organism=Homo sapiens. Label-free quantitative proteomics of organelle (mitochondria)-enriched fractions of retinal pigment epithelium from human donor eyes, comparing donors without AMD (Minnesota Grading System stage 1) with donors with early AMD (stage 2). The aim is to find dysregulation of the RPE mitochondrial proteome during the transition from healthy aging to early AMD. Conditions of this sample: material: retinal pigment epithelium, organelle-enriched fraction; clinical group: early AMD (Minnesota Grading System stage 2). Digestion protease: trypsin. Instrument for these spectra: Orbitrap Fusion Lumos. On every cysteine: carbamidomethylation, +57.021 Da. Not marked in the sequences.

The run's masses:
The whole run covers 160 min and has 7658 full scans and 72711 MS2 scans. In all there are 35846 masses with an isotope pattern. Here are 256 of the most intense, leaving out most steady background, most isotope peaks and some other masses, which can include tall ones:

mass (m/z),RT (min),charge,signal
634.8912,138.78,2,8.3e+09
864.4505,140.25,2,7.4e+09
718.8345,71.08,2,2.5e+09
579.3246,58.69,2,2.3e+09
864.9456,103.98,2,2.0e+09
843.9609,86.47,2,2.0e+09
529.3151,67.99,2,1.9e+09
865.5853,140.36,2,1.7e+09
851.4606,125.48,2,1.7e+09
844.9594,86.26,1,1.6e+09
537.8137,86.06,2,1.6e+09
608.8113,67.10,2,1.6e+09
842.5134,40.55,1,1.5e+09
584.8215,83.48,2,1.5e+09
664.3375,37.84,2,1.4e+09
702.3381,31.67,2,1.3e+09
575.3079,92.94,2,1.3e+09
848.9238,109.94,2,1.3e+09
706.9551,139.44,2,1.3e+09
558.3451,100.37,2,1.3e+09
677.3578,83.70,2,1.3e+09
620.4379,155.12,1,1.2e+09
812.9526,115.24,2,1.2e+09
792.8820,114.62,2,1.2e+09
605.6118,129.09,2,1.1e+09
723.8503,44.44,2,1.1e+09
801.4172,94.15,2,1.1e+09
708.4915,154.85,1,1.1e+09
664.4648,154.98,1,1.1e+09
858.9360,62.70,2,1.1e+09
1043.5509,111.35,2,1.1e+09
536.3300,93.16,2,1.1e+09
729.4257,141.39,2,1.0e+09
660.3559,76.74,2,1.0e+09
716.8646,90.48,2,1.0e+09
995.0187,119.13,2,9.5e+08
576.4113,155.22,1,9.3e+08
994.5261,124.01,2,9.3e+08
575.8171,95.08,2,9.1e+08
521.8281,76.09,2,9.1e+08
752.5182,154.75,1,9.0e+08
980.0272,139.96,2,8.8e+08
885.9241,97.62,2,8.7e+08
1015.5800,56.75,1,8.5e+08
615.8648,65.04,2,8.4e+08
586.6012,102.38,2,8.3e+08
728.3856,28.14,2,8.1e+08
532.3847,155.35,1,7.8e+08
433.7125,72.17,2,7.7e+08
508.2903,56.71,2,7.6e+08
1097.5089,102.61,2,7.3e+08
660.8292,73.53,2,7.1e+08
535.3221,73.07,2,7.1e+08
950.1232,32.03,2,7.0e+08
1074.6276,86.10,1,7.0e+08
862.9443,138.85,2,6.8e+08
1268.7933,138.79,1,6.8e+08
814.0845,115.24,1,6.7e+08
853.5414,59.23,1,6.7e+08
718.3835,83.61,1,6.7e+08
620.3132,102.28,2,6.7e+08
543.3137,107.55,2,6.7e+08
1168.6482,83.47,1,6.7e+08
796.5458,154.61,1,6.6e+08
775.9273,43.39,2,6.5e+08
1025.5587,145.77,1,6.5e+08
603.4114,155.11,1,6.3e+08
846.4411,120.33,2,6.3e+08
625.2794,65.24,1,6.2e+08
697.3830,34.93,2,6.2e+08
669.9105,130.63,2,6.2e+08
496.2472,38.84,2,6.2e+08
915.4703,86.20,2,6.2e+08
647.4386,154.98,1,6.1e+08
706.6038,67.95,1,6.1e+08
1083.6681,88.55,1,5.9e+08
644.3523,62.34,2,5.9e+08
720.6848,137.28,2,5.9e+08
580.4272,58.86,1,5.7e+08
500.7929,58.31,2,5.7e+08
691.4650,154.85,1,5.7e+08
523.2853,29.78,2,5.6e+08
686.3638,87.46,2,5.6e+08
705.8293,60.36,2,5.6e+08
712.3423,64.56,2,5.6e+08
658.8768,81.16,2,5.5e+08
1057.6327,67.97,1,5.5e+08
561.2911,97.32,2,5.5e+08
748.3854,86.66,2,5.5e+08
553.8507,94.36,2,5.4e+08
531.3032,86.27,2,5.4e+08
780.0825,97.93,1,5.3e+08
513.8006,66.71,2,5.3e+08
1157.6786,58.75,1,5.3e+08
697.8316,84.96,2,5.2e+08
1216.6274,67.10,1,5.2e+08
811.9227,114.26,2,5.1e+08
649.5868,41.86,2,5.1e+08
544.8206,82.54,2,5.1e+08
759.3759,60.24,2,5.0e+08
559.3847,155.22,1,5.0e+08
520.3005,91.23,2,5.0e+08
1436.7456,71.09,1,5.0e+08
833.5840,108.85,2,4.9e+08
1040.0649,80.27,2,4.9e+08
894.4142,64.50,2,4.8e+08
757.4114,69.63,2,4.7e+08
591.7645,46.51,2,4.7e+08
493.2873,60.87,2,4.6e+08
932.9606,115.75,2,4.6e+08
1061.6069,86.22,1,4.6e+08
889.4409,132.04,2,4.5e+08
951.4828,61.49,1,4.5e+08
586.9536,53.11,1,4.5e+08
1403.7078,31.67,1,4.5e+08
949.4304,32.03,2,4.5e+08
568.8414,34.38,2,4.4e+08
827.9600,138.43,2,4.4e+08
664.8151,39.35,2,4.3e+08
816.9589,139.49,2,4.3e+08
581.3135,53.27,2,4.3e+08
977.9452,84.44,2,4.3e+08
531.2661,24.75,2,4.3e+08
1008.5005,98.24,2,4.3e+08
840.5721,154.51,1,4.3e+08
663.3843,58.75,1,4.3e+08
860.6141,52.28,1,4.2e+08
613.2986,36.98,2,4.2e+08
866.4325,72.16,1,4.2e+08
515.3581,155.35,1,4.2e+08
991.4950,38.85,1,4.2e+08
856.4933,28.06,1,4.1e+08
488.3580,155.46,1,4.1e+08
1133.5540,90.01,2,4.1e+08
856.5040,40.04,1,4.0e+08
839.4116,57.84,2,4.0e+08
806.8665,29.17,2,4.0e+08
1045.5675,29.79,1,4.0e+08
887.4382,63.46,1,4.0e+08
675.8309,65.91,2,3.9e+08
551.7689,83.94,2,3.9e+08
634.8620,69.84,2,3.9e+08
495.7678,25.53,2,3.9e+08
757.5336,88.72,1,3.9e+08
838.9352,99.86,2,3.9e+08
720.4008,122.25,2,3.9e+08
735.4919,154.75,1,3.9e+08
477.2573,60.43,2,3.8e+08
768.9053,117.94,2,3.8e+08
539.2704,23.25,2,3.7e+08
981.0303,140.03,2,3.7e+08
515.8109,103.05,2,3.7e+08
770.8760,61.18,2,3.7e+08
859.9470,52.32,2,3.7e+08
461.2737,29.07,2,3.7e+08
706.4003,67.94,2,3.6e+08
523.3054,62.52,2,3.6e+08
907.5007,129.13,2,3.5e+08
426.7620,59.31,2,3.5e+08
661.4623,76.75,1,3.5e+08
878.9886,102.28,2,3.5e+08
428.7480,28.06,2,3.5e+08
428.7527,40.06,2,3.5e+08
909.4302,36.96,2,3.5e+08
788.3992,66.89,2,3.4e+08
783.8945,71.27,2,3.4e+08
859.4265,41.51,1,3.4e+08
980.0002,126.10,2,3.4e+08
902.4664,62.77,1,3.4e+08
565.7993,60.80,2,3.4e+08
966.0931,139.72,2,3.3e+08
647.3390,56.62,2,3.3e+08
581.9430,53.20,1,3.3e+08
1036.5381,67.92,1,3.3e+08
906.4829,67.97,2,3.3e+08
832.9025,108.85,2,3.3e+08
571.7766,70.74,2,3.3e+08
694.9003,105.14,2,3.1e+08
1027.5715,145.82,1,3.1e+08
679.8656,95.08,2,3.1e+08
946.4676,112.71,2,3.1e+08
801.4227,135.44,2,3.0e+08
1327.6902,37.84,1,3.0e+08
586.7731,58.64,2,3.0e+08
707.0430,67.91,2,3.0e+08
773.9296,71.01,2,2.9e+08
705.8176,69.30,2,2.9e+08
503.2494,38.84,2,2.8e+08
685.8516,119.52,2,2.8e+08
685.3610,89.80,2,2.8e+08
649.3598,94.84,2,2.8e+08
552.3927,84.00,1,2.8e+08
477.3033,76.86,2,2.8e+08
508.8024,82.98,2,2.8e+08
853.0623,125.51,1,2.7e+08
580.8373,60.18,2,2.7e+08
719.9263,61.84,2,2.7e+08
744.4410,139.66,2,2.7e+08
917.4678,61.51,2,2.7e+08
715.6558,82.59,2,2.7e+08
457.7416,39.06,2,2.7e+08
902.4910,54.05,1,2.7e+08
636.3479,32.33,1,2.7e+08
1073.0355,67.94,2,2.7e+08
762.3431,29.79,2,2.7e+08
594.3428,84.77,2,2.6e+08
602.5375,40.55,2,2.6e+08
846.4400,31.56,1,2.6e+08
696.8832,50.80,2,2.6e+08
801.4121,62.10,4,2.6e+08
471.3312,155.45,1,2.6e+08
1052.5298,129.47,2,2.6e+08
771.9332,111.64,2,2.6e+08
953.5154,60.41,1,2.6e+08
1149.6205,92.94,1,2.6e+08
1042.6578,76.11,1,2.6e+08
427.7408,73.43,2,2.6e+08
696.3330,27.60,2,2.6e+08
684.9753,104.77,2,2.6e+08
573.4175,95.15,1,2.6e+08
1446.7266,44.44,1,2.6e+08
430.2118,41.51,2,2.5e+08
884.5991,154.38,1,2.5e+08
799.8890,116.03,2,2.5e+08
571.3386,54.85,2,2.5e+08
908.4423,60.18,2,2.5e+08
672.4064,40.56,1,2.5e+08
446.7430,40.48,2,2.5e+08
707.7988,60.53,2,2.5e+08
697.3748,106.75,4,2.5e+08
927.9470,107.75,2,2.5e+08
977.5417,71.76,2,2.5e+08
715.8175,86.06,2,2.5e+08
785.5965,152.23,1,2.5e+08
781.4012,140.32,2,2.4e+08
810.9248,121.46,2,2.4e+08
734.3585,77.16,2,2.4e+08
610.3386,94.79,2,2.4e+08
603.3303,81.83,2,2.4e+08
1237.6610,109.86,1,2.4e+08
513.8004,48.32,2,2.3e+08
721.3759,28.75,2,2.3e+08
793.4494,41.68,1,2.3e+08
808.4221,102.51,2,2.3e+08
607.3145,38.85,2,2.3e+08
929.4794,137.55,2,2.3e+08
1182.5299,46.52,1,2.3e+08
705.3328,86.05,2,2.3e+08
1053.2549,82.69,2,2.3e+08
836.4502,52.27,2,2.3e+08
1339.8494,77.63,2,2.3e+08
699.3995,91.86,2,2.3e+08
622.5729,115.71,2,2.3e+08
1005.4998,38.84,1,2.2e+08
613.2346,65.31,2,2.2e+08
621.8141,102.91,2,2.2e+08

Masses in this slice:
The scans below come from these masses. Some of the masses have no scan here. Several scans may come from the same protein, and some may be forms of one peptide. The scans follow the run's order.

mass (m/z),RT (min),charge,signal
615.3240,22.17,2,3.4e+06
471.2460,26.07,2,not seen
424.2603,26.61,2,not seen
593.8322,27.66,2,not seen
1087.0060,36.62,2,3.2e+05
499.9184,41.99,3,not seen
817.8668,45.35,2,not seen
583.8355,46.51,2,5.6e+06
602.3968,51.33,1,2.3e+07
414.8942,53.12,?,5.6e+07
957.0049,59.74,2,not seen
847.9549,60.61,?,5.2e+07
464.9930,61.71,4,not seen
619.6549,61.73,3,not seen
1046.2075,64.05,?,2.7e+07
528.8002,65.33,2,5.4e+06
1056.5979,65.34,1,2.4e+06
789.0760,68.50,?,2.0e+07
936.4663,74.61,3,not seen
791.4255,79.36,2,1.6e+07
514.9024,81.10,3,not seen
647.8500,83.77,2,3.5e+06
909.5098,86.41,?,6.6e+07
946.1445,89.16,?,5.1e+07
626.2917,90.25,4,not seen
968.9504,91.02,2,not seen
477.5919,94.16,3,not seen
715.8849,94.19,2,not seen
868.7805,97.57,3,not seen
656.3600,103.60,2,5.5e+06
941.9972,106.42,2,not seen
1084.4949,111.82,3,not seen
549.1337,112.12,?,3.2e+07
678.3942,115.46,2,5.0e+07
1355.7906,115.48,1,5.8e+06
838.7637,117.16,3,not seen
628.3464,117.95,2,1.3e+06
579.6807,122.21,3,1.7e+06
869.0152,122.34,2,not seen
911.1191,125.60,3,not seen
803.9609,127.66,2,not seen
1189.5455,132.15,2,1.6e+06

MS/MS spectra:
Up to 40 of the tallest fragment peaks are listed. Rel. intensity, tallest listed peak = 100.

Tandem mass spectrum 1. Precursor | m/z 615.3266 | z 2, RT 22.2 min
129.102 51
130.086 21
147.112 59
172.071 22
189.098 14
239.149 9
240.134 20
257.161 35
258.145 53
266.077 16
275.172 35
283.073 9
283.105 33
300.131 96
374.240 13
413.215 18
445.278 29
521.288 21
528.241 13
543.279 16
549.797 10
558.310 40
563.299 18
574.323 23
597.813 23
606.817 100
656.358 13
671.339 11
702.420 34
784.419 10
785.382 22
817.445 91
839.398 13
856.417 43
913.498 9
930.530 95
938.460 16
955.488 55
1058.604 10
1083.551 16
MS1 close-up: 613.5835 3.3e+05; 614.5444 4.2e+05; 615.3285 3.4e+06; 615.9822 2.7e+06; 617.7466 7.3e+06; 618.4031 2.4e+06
ID: NGQIDKEAVQK
Estimated confidence: high
Fragment ions:
606.817: prec-NH3²⁺
300.131: b3
930.530: y8
817.445: y7
147.112: y1
955.488: b9
258.145: y2-NH3
129.102: y1-H2O
856.417: b8
558.310: y10²⁺
257.161: y2-H2O
275.172: y2
702.420: y6
283.105: b3-NH3
445.278: y4
574.323: y5
785.382: b7
172.071: b2
130.086: y1-NH3
521.288: y9-NH3²⁺
413.215: b4
1083.551: b10
938.460: b9-NH3
374.240: y3
528.241: b5
839.398: b8-NH3
549.797: y10-NH3²⁺
913.498: y8-NH3

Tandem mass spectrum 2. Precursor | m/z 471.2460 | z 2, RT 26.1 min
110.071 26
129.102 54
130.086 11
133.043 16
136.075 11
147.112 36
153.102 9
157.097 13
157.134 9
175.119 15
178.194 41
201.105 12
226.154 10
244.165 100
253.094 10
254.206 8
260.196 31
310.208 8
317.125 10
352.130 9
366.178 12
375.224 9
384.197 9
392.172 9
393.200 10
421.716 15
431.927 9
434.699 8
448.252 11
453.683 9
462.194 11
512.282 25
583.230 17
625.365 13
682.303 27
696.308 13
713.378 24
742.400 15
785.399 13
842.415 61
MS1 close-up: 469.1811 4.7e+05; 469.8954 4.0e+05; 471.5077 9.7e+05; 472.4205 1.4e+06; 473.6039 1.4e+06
ID: VGCLHDLK
Estimated confidence: high
Fragment ions:
842.415: y7
129.102: a2
147.112: y1
260.196: y2
682.303: b6
110.071: imm H
512.282: y4
133.043: imm C(cam)
421.716: y7²⁺
785.399: y6
625.365: y5
157.097: b2
366.178: internal LHD
130.086: y1-NH3
253.094: internal HD
393.200: y6²⁺
317.125: b3
375.224: y3
384.197: y6-H2O²⁺

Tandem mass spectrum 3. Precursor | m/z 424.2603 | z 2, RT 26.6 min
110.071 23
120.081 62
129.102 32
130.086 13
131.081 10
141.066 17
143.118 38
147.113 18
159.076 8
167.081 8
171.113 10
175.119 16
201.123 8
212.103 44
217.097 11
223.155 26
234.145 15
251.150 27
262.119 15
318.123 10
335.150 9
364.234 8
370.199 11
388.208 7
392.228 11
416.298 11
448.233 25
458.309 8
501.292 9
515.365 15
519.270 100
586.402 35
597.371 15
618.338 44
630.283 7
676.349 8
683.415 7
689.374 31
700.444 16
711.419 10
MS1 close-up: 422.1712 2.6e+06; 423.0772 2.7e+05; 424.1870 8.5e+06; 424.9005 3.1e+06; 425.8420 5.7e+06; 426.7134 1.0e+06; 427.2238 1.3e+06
ID: HIHLLSK
Estimated confidence: high
Fragment ions:
129.102: y1-H2O
251.150: b2
223.155: a2
110.071: imm H
147.113: y1
234.145: y2
597.371: y5
130.086: y1-NH3
370.199: b3-H2O
501.292: b4
364.234: internal IHL
388.208: b3

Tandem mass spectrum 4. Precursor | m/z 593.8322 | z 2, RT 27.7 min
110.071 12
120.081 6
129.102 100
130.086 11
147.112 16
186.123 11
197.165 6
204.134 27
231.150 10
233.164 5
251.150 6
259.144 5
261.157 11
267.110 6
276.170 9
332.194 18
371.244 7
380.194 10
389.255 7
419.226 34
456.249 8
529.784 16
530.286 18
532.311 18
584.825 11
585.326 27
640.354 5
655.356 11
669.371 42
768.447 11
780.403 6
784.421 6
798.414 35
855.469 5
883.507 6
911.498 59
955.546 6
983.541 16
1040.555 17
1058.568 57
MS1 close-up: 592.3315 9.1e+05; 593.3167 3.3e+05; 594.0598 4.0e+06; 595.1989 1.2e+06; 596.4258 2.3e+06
ID: KFLEHLSGAGK
Estimated confidence: high
Fragment ions:
129.102: y1-H2O
911.498: y9
1058.568: y10
669.371: y7
798.414: y8
419.226: y5
585.326: prec-NH3²⁺
204.134: y2
532.311: y6
530.286: y10²⁺+i
332.194: y4
1040.555: b10
529.784: y10²⁺
147.112: y1
983.541: b9
110.071: imm H
584.825: prec-H2O²⁺
768.447: b6
655.356: b5
186.123: y2-H2O
130.086: y1-NH3
380.194: internal LEH
276.170: b2
456.249: y9²⁺
389.255: b3
371.244: b3-H2O
251.150: internal HL
120.081: imm F
267.110: internal EH
780.403: y8-H2O
855.469: b7
259.144: b2-NH3

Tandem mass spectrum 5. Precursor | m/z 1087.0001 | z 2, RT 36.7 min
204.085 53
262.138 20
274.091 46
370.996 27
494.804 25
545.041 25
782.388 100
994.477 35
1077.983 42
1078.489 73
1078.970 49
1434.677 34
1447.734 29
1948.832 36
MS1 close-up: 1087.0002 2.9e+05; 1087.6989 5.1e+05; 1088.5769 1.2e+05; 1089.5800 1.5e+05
ID: QCEAHLGHVFPDGPGPNGQR
Estimated confidence: low
Fragment ions:
782.388: y8
1078.489: prec-NH3²⁺
1077.983: prec-H2O²⁺
994.477: y10
1434.677: y14

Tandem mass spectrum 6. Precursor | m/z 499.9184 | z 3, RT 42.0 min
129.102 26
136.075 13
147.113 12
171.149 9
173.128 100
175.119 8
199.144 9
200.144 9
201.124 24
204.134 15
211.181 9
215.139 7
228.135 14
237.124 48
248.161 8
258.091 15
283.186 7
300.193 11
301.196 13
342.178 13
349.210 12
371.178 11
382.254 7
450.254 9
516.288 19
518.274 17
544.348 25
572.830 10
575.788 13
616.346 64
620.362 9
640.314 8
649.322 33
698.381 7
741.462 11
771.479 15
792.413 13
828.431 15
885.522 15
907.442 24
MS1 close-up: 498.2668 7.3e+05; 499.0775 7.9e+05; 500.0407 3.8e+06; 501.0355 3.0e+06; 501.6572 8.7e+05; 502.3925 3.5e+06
ID: no confident match

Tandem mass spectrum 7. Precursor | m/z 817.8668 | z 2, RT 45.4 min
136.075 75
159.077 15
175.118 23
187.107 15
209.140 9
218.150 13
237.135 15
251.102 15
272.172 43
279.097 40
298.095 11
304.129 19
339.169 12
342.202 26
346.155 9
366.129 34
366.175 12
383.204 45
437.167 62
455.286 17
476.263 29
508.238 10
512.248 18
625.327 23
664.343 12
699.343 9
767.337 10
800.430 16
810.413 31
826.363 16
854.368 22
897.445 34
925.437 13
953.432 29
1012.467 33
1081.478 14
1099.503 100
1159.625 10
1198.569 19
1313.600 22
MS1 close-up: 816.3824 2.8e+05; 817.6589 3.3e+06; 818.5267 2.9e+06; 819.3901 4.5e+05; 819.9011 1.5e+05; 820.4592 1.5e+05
ID: ASYDVSDSGQLEHVQ
Estimated confidence: high
Fragment ions:
1099.503: y10
136.075: imm Y
437.167: b4
383.204: y3
279.097: internal YD
366.129: internal SYD
897.445: y8
1012.467: y9
810.413: y7
625.327: y5
1313.600: y12
1198.569: y11
304.129: b3-H2O
512.248: y4
159.077: b2
237.135: internal HV
187.107: internal VS
251.102: internal SY
366.175: y3-NH3
209.140: internal HV-CO

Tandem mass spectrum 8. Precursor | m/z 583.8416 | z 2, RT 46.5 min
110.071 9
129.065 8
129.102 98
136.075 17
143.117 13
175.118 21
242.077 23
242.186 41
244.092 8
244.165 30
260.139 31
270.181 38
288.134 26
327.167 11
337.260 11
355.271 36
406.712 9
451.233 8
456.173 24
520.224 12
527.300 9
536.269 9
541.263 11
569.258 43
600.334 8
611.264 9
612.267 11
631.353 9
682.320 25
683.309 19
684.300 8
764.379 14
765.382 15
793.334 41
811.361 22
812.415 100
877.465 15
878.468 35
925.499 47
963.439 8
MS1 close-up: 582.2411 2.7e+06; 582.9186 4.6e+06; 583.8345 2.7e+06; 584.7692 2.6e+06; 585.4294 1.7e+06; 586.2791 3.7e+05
ID: IKLPDDQIPK
Estimated confidence: high
Fragment ions:
812.415: y7
129.102: y1-H2O
925.499: y8
569.258: internal PDDQI
242.186: b2
355.271: b3
244.165: y2
456.173: internal PDDQ
337.260: b3-H2O
406.712: y7²⁺
527.300: y9²⁺
600.334: y5

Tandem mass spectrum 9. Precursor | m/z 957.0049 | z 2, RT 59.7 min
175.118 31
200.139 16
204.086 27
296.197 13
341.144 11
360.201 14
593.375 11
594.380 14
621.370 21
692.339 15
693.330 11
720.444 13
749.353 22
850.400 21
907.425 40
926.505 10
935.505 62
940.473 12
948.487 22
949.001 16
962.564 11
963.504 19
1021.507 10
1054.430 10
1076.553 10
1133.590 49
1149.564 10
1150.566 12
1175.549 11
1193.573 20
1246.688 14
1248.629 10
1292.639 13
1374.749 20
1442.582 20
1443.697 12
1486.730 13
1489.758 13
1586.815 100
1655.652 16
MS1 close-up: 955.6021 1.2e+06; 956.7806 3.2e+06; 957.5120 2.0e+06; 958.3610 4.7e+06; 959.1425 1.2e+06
ID: VTILGHVQ[Deamidated]RGGTPSAFDR as its M+1 isotope
Estimated confidence: fairly high
Fragment ions:
907.425: y9
175.118: y1
621.370: b6
850.400: y8
692.339: y6
594.380: a6+i
720.444: b7
296.197: b3-H2O
593.375: a6
1175.549: y11-NH3

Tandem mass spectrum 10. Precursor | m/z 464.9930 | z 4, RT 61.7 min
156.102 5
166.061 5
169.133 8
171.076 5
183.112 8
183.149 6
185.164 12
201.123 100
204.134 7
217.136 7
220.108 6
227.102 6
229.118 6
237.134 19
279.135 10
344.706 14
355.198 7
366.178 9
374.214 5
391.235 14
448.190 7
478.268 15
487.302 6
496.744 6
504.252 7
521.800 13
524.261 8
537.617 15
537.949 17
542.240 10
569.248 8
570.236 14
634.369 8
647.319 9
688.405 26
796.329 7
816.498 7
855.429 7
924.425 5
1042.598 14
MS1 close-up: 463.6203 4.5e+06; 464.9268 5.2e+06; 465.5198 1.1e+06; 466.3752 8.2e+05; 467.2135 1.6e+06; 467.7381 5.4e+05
ID: DIQSSFHPEKPISPFK
Estimated confidence: fairly high
Fragment ions:
201.123: a2
688.405: y6
478.268: y4
1042.598: y9
391.235: y3
344.706: y6²⁺
521.800: y9²⁺
355.198: internal PEK
816.498: y7
227.102: internal PE
229.118: b2

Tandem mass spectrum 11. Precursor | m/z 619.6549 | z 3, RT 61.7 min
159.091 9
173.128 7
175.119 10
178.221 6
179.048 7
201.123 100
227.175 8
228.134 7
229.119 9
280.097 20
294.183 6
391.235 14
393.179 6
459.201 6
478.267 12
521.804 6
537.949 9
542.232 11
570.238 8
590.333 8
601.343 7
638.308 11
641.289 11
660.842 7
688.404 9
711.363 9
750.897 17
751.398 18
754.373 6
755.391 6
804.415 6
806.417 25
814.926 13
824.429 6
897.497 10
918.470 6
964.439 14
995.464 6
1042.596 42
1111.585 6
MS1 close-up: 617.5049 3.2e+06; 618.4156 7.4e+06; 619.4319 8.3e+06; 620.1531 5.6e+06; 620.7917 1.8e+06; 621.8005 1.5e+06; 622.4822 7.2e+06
Same neutral mass as scan 10, at another charge and at about the same time. Shared peaks include that scan's b2, y3, y4, y6, y9 and y9²⁺.
ID: DIQSSFHPEKPISPFK
Estimated confidence: high
Fragment ions:
201.123: a2
1042.596: y9
806.417: y14-NH3²⁺
751.398: y13²⁺+i
750.897: y13²⁺
391.235: y3
814.926: y14²⁺
478.267: y4
688.404: y6
229.119: b2
590.333: y10²⁺
459.201: internal SSFH
521.804: y9²⁺
294.183: y2

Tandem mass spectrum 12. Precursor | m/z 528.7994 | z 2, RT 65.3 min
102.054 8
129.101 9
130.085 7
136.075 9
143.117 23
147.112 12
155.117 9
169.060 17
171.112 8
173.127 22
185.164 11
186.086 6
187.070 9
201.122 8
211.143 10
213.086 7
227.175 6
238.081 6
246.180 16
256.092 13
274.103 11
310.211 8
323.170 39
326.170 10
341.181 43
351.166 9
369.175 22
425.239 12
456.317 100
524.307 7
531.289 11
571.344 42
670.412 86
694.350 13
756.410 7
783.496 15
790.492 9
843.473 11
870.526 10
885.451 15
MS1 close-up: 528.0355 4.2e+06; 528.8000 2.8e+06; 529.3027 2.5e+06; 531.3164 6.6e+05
ID: EGSIVDPLVK
Estimated confidence: high
Fragment ions:
456.317: y4
670.412: y6
571.344: y5
173.127: internal SI-CO
369.175: b4-H2O
169.060: b2-H2O
246.180: y2
783.496: y7
256.092: b3-H2O
147.112: y1
425.239: internal IVDP
274.103: b3
326.170: internal DPL
211.143: internal PL
870.526: y8
129.101: y1-H2O
187.070: b2
102.054: a1
201.122: internal SI
310.211: internal PLV
213.086: internal DP
130.085: y1-NH3

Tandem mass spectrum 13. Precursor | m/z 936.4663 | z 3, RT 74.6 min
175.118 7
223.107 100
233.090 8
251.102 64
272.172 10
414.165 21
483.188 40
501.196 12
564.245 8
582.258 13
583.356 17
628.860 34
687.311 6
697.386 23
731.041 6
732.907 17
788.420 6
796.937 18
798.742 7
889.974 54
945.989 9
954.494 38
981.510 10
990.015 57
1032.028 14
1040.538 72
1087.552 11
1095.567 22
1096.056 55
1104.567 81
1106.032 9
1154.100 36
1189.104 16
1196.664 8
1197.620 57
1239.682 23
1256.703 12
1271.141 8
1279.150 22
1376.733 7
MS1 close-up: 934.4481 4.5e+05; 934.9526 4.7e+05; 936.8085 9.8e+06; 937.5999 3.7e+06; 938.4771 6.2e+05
ID: SYYSVQTAEWQAHPLYGSRPTLPR
Estimated confidence: high
Fragment ions:
223.107: a2
1104.567: y19²⁺
1040.538: y18²⁺
251.102: b2
990.015: y17²⁺
1197.620: y21²⁺
1096.056: y19-NH3²⁺
889.974: y15²⁺
483.188: b4-H2O
954.494: y16²⁺
1154.100: y20²⁺
628.860: y11²⁺
1239.682: y11-NH3
697.386: y12²⁺
1095.567: y19-H2O²⁺
1279.150: y22²⁺
414.165: b3
796.937: y14²⁺
732.907: y13²⁺
583.356: y5
1189.104: y21-NH3²⁺
1032.028: y18-NH3²⁺
582.258: b5-H2O
501.196: b4
1256.703: y11
981.510: y17-NH3²⁺
272.172: y2
945.989: y16-NH3²⁺
233.090: b2-H2O
798.742: y21³⁺
175.118: y1
1376.733: y12-NH3
788.420: y14-NH3²⁺

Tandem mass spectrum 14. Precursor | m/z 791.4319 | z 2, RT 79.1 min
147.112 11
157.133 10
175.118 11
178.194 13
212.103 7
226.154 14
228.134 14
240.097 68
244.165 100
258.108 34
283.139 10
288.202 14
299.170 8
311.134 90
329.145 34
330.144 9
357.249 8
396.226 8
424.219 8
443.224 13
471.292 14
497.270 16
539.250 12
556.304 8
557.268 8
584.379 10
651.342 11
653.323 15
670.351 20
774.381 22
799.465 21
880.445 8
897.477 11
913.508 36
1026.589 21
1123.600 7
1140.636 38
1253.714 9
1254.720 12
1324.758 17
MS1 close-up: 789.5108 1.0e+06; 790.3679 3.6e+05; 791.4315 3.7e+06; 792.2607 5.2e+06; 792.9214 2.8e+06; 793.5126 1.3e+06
ID: EQALNLNSQLNIPK
Estimated confidence: high
Fragment ions:
244.165: y2
311.134: b3-H2O
240.097: b2-H2O
1140.636: y10
913.508: y8
329.145: b3
258.108: b2
1026.589: y9
799.465: y7
1324.758: y12
471.292: y4
226.154: y2-H2O
228.134: internal LN
443.224: internal LNSQ
539.250: b5-NH3
1254.720: y11+i
147.112: y1
651.342: b6-H2O
584.379: y5
1253.714: y11
357.249: y3
299.170: internal ALN
424.219: b4-H2O
1123.600: y10-NH3

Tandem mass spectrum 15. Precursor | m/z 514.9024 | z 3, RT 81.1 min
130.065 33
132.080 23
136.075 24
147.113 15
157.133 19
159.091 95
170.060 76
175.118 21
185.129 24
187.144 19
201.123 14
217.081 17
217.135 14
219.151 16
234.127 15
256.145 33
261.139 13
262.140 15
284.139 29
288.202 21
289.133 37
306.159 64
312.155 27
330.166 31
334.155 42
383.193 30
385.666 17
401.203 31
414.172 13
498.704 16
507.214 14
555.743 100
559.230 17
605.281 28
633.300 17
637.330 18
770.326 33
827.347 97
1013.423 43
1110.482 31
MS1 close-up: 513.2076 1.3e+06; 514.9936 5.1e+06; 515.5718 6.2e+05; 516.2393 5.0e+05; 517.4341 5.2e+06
ID: WFVPWGPNHCDK
Estimated confidence: high
Fragment ions:
555.743: y9²⁺
827.347: y7
159.091: imm W
306.159: a2
1013.423: y8
334.155: b2
770.326: y6
256.145: internal PW-CO
1110.482: y9
284.139: internal PW
605.281: y10²⁺
559.230: y4
385.666: y6²⁺
498.704: y8-NH3²⁺
262.140: y2
147.113: y1
507.214: y8²⁺
414.172: y7²⁺

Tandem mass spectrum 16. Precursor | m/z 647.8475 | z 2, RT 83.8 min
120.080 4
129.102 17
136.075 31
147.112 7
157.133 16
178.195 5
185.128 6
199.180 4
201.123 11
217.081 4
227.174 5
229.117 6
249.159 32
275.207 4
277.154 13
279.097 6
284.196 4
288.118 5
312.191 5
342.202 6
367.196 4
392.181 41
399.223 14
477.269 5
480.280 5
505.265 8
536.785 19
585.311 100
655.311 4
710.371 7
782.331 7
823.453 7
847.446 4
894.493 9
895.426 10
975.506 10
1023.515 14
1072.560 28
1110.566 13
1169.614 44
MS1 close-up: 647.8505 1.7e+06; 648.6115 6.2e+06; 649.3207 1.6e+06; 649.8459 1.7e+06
ID: ALSEALTELGYK
Estimated confidence: high
Fragment ions:
136.075: imm Y
129.102: y1-H2O
157.133: a2
1110.566: y10
894.493: y8
147.112: y1
710.371: y6
823.453: y7
185.128: b2
480.280: y4
288.118: internal SEA
367.196: y3
Apparently also in the isolation window: LYDILGVPPGASENELKK, charge 3, m/z 648.35; its peaks: y2 275.207, b2 277.154, b3 392.181, b4 505.265, y7 847.446, y9 975.506, y10 1072.560, y11 1169.614

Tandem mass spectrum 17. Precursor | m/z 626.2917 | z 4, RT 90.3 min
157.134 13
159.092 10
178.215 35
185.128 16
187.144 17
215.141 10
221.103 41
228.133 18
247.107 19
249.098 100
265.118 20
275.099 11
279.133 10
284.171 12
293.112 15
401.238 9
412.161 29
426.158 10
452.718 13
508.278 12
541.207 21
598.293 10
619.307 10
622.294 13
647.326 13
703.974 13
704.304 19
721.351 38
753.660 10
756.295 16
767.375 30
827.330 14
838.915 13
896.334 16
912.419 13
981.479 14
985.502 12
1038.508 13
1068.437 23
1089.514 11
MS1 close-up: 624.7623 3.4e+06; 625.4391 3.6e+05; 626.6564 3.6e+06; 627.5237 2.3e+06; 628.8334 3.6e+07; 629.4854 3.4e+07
ID: [Gln->pyro-Glu]-QHYESGAASFHSLSLHMQDFVK
Estimated confidence: fairly high
Fragment ions:
249.098: b2
221.103: a2
767.375: y6
412.161: b3
541.207: b4
265.118: internal YE-CO
704.304: b19³⁺+i
756.295: b7
293.112: internal YE
981.479: y18²⁺
827.330: b8
703.974: b19³⁺
452.718: y7²⁺
508.278: y4
619.307: y5-NH3
401.238: internal SLSL

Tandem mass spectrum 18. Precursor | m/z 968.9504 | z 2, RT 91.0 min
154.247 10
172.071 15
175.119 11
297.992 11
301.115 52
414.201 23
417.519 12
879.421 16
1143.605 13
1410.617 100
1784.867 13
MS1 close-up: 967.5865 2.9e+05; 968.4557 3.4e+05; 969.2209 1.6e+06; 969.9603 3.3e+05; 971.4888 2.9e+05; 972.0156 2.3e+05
ID: NGEIIPMSSEFTPETER
Estimated confidence: fairly high
Fragment ions:
1410.617: y12
301.115: b3
414.201: b4
879.421: y7
172.071: b2
175.119: y1

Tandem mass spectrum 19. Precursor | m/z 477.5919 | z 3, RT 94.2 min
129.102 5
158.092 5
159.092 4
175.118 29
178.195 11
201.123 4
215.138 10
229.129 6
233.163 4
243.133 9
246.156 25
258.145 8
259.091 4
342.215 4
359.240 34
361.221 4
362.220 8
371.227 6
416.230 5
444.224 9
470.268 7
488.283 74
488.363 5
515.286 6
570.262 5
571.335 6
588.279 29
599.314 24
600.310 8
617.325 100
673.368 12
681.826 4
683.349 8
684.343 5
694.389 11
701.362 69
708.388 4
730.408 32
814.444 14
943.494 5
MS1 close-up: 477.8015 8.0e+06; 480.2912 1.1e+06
ID: KEWSGLLEELAR
Estimated confidence: high
Fragment ions:
617.325: y5
488.283: y4
701.362: b6
359.240: y3
730.408: y6
588.279: b5
175.118: y1
246.156: y2
599.314: y5-H2O
814.444: b7
673.368: a6
215.138: internal LE-CO
444.224: b3
243.133: internal LE
683.349: b6-H2O
258.145: b2
470.268: y4-H2O
229.129: y2-NH3
371.227: internal SGLL
570.262: b5-H2O
158.092: y1-NH3
943.494: b8
416.230: a3
159.092: imm W
259.091: internal EE
342.215: y3-NH3

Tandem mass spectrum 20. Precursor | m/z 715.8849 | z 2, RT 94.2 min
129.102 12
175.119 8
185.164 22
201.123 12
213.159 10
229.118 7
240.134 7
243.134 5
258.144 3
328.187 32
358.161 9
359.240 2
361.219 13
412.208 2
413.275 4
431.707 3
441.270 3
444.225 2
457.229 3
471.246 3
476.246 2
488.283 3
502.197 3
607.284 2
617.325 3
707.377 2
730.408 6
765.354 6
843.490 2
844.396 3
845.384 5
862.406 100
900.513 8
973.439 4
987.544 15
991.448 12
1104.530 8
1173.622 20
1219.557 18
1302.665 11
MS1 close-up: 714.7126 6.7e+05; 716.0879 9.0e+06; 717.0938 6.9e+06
The same neutral mass as scan 19, in a different charge state and at about the same time. Recurring here: that scan's b2, b3, y1, y3, y4, y5 and y6.
ID: KEWSGLLEELAR
Estimated confidence: high
Fragment ions:
1173.622: y10
987.544: y9
1302.665: y11
900.513: y8
175.119: y1
240.134: b2-H2O
730.408: y6
617.325: y5
258.144: b2
488.283: y4
444.225: b3
843.490: y7
707.377: prec-NH3²⁺
359.240: y3

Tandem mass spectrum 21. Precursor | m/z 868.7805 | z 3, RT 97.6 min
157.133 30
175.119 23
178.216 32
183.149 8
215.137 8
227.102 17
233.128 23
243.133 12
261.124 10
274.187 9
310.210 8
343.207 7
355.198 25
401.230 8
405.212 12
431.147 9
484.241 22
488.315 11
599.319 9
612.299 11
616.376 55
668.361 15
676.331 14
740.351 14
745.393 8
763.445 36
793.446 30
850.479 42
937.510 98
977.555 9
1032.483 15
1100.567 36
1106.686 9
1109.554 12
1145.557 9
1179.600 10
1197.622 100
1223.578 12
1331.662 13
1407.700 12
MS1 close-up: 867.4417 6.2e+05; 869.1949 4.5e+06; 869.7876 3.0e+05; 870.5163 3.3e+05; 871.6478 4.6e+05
ID: ALPEKEPLVSDNNPYSSFGATLVR
Estimated confidence: high
Fragment ions:
1197.622: y11
937.510: y9
616.376: y6
850.479: y8
1100.567: y10
763.445: y7
157.133: a2
355.198: internal PEK
233.128: internal PY-CO
175.119: y1
484.241: internal PEKE
227.102: internal PE
668.361: b6
1407.700: b13
488.315: y4
261.124: internal PY
1179.600: y11-H2O
274.187: y2
977.555: b9
599.319: y11²⁺
215.137: internal TL
310.210: internal PLV

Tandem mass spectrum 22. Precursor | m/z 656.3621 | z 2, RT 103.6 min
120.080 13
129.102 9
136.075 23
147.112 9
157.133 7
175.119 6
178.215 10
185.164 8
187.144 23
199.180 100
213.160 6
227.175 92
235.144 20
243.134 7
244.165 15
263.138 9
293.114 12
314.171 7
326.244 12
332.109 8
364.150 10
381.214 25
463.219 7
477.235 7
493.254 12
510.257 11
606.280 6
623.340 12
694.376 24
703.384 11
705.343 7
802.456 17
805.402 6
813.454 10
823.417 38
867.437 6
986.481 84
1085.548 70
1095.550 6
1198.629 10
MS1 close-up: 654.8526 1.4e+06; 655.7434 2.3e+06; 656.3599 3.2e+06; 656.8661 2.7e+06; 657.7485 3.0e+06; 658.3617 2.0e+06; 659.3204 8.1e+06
ID: LLVYEALEYAK
Estimated confidence: high
Fragment ions:
199.180: a2
227.175: b2
986.481: y8
1085.548: y9
823.417: y7
381.214: y3
694.376: y6
136.075: imm Y
235.144: internal VY-CO
326.244: b3
623.340: y5
293.114: internal YE
510.257: y4
364.150: internal YEA
1198.629: y10
147.112: y1
263.138: internal VY
129.102: y1-H2O
185.164: internal LV-CO
243.134: internal LE
477.235: internal YEAL
314.171: internal EAL
463.219: internal VYEA
805.402: y7-H2O
213.160: internal LV

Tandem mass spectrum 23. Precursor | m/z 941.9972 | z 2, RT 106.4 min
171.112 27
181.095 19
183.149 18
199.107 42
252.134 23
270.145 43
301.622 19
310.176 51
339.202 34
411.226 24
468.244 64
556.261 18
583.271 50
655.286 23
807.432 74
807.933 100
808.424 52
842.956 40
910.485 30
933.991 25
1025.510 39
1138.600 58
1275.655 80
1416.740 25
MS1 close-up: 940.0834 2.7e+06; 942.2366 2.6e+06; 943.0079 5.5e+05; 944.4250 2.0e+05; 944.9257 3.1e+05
ID: TPAPLQHLDTLLDGTYK
Estimated confidence: high
Fragment ions:
807.933: y14²⁺+i
1275.655: y11
807.432: y14²⁺
468.244: y4
1138.600: y10
310.176: y2
583.271: y5
270.145: b3
199.107: b2
1025.510: y9
339.202: internal PLQ
910.485: y8
171.112: a2
411.226: y3
252.134: b3-H2O
181.095: b2-H2O

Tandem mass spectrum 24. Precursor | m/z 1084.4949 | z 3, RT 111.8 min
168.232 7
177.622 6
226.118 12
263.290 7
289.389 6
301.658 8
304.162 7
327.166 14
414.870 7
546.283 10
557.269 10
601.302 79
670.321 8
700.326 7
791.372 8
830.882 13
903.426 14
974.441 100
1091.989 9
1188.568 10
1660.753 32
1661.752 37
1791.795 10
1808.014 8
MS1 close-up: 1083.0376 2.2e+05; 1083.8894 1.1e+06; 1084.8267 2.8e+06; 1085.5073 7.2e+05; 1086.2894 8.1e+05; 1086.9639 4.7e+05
ID: LCLSTDAAAPQTMVMPGGCTTIPESDLEER as its M+1 isotope
Estimated confidence: low
Fragment ions:
974.441: y8
1661.752: y15+i
1660.753: y15
327.166: internal PQT
903.426: b9
830.882: y15²⁺
226.118: internal PQ
557.269: b5-H2O
1188.568: y10
546.283: y4
1791.795: y16
304.162: y2

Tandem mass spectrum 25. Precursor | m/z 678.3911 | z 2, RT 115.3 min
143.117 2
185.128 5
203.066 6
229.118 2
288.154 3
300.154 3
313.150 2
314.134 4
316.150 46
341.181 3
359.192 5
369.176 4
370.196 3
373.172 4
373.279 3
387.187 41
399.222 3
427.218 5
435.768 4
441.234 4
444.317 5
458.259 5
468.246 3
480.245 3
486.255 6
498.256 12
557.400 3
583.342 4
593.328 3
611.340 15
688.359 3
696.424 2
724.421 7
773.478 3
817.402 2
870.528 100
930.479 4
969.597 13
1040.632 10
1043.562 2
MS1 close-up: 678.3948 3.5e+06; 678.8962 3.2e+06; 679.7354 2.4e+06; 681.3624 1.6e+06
ID: SDLAVPSELALLK
Estimated confidence: high
Fragment ions:
870.528: y8
316.150: b3
387.187: b4
611.340: internal PSELAL
969.597: y9
498.256: internal PSELA
1040.632: y10
486.255: b5
203.066: b2
444.317: y4
359.192: a4
427.218: internal PSEL
185.128: internal LA
458.259: a5
435.768: y8²⁺
369.176: b4-H2O
314.134: internal PSE
373.279: y3
300.154: internal DLA
773.478: y7
557.400: y5
288.154: a3
399.222: internal DLAV
468.246: b5-H2O
229.118: internal DL

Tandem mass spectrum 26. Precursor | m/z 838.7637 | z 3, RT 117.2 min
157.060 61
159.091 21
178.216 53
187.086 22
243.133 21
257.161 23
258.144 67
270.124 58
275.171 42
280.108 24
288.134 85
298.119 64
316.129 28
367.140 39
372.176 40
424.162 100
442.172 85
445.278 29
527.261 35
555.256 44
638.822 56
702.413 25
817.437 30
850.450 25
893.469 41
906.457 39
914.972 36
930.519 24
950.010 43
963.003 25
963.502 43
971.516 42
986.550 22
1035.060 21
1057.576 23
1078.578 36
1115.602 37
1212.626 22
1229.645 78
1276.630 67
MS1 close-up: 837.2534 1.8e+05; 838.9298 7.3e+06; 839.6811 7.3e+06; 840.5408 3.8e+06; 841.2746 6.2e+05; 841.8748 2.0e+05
Against scan 1, this peptide measures about 1284.63 Da heavier. Recurring here: that scan's y2, y4, y6, y7 and y8.
ID: EWSGLLEELAR[Deamidated]NGQIDKEAVQK
Estimated confidence: fairly high
Fragment ions:
288.134: a2
442.172: b4-H2O
1229.645: y11
258.144: y2-NH3
298.119: b2-H2O
555.256: b5-H2O
963.502: y17-NH3²⁺+i
275.171: y2
971.516: y17²⁺
372.176: internal LEE
906.457: y16-NH3²⁺
1115.602: y10
914.972: y16²⁺
817.437: y7
445.278: y4
316.129: b2
702.413: y6
850.450: y15²⁺
963.003: y17-NH3²⁺
930.519: y8
257.161: y2-H2O
1212.626: y11-NH3
159.091: imm W
243.133: internal LE

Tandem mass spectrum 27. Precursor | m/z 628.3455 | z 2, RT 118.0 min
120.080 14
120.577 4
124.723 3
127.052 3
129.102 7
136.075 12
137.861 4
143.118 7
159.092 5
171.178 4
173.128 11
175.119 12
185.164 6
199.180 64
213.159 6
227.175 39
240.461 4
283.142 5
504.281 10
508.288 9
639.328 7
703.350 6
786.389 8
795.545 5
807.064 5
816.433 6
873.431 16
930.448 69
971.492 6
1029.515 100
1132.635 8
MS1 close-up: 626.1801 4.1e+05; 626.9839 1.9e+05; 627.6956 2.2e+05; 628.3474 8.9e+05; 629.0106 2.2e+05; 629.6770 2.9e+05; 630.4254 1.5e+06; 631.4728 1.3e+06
ID: IIVGSFMGYLR
Estimated confidence: high
Fragment ions:
1029.515: y9
930.448: y8
199.180: a2
227.175: b2
873.431: y7
120.080: imm F
136.075: imm Y
175.119: y1
508.288: y4
786.389: y6
639.328: y5
213.159: internal IV
185.164: internal IV-CO

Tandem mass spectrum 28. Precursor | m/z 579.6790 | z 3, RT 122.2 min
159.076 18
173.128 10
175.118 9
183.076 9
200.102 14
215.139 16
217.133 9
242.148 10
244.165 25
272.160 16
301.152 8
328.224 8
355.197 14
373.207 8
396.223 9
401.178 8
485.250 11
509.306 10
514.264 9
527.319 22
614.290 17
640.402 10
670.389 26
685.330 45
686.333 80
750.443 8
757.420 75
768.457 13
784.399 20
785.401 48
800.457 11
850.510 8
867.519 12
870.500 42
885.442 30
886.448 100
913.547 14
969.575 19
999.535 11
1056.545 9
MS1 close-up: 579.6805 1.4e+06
ID: AQTLLIQVISGQQLPK
Estimated confidence: high
Fragment ions:
757.420: y7
870.500: y8
670.389: y6
244.165: y2
527.319: b5
969.575: y9
200.102: b2
768.457: b7
867.519: b8
509.306: b5-H2O
640.402: b6
183.076: b2-NH3
396.223: b4-H2O
328.224: internal TLL
401.178: internal SGQQ
750.443: b7-H2O
301.152: b3
850.510: b8-NH3

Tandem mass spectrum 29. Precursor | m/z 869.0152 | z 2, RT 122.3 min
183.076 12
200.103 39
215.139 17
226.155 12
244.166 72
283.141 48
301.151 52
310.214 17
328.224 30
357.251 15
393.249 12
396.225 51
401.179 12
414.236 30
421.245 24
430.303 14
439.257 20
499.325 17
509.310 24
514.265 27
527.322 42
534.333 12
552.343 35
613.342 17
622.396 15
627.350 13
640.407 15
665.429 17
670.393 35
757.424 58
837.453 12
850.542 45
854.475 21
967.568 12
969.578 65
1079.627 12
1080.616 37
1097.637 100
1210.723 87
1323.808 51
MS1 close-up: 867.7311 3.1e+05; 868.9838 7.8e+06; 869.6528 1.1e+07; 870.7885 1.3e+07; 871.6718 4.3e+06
Same neutral mass as scan 28, in a different charge state and at about the same time. The peaks in common include that scan's b2, b3, b5, b6, y2, y6, y7 and y9.
ID: AQTLLIQVISGQQLPK
Estimated confidence: high
Fragment ions:
1097.637: y10
1210.723: y11
244.166: y2
969.578: y9
757.424: y7
301.151: b3
1323.808: y12
396.225: b4-H2O
283.141: b3-H2O
527.322: b5
200.103: b2
1080.616: y10-NH3
670.393: y6
328.224: internal TLL
414.236: b4
509.310: b5-H2O
215.139: internal TL
499.325: a5
310.214: internal TLL-H2O
622.396: b6-H2O
640.407: b6
357.251: y3
183.076: b2-NH3
1079.627: y10-H2O
226.155: y2-H2O
401.179: internal SGQQ

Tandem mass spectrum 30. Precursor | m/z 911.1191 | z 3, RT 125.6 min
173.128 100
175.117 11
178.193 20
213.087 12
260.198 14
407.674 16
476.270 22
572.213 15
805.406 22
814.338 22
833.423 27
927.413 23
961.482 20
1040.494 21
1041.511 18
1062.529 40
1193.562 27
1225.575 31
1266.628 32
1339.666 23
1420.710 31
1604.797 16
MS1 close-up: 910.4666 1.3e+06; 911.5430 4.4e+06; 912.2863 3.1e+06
ID: SIPDTYAEHLIAGGLMTQEEVSEIK
Estimated confidence: fairly high
Fragment ions:
173.128: a2
1062.529: y9
1420.710: y13
833.423: y7
1193.562: y10
476.270: y4
961.482: y8
1604.797: y15
260.198: y2
213.087: internal PD

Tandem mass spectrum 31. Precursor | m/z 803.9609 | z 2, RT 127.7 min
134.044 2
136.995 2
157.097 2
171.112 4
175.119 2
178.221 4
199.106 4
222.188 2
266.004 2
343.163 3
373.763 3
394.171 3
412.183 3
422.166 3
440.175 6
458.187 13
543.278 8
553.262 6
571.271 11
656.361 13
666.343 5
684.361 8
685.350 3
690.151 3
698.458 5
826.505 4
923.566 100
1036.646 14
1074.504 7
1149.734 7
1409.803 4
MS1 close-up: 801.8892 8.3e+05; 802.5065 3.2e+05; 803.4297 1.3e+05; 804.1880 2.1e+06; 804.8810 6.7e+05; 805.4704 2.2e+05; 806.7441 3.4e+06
ID: PTGSDLLPGAPILSLR
Estimated confidence: high
Fragment ions:
923.566: y9
1036.646: y10
458.187: b5
656.361: a7
571.271: b6
543.278: a6
684.361: b7
1149.734: y11
553.262: b6-H2O
440.175: b5-H2O
666.343: b7-H2O
698.458: y6
171.112: a2
826.505: y8
199.106: b2
343.163: b4
175.119: y1

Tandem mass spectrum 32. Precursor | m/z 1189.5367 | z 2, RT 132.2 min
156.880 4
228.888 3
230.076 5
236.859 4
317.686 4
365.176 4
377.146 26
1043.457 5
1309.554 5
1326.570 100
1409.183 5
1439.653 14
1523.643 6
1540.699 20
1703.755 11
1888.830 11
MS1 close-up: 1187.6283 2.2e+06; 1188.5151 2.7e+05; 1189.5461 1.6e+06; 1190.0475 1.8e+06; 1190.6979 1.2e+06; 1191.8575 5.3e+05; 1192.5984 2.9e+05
ID: NDFIGQYTLPWTCMQQGYR
Estimated confidence: fairly high
Fragment ions:
1326.570: y10
377.146: b3
1540.699: y12
1439.653: y11
1703.755: y13
1888.830: y15
1309.554: y10-NH3
230.076: b2

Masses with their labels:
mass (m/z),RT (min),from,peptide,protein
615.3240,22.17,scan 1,NGQIDKEAVQK,PFKP
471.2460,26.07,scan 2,VGCLHDLK,BBS9
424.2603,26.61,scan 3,HIHLLSK,PLCD4 (or a close relative)
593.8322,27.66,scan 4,KFLEHLSGAGK,PFKP
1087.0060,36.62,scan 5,QCEAHLGHVFPDGPGPNGQR (uncertain),"MSRB2, if the peptide is right"
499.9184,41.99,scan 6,unknown,-
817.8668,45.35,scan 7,ASYDVSDSGQLEHVQ,PFKP
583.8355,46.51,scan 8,IKLPDDQIPK,PFKP
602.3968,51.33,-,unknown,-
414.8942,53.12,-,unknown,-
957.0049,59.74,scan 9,VTILGHVQ[Deamidated]RGGTPSAFDR as its M+1 isotope,PFKP
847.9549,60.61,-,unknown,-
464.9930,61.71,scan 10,DIQSSFHPEKPISPFK,PLCD4
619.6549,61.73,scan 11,DIQSSFHPEKPISPFK,PLCD4
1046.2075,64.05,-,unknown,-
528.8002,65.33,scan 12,EGSIVDPLVK,PLCD4
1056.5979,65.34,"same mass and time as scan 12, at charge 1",EGSIVDPLVK,PLCD4
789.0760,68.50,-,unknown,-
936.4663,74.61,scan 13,SYYSVQTAEWQAHPLYGSRPTLPR,PCYOX1L
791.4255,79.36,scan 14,EQALNLNSQLNIPK,BBS9
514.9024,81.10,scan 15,WFVPWGPNHCDK,WLS
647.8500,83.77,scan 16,ALSEALTELGYK,SHMT1
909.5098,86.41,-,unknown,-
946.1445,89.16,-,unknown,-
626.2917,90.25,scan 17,[Gln->pyro-Glu]-QHYESGAASFHSLSLHMQDFVK,PCYOX1L
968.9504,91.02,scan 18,NGEIIPMSSEFTPETER,PPM1H
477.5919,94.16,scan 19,KEWSGLLEELAR,PFKP
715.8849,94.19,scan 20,KEWSGLLEELAR,PFKP
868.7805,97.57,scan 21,ALPEKEPLVSDNNPYSSFGATLVR,MREG
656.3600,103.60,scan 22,LLVYEALEYAK,RMDN1
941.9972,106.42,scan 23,TPAPLQHLDTLLDGTYK,BBS9
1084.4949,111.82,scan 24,LCLSTDAAAPQTMVMPGGCTTIPESDLEER as its M+1 isotope (uncertain),"BBS9, if the peptide is right"
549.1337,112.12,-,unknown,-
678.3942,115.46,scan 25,SDLAVPSELALLK,LGALS3BP
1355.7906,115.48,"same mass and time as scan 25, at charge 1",SDLAVPSELALLK,LGALS3BP
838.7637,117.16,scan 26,EWSGLLEELAR[Deamidated]NGQIDKEAVQK,PFKP
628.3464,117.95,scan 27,IIVGSFMGYLR,BBS9
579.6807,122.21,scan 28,AQTLLIQVISGQQLPK,PLCD4
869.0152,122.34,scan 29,AQTLLIQVISGQQLPK,PLCD4
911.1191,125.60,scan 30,SIPDTYAEHLIAGGLMTQEEVSEIK,DHTKD1
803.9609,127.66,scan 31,PTGSDLLPGAPILSLR,STK11IP
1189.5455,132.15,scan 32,NDFIGQYTLPWTCMQQGYR,PLCD4

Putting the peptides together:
- Scans 1, 4, 7, 8, 9, 19, 20 and 26: 7 peptides of ATP-dependent 6-phosphofructokinase, platelet type (PFKP, Q01813). These scans cover residues 15-25, 139-161, 302-319, 399-408 and 766-780 of its 784 residues.
- Scans 2, 14, 23 and 27: 4 peptides of Protein PTHB1 (BBS9, Q3SYG4). These scans cover residues 40-50, 335-342, 688-704 and 790-803 of its 887 residues. Scan 24 may belong here too.
- Scans 3, 10, 11, 12, 28, 29 and 32: 5 peptides of 1-phosphatidylinositol 4,5-bisphosphate phosphodiesterase delta-4 (PLCD4, Q9BRC7). These scans cover residues 610-641, 647-656 and 712-737 of its 762 residues. 1 of the peptides could also come from a close relative.
- Scans 13 and 17: 2 peptides of Prenylcysteine oxidase 1-like (PCYOX1L, Q8NBM8). These scans cover residues 75-96 and 413-436 of its 494 residues.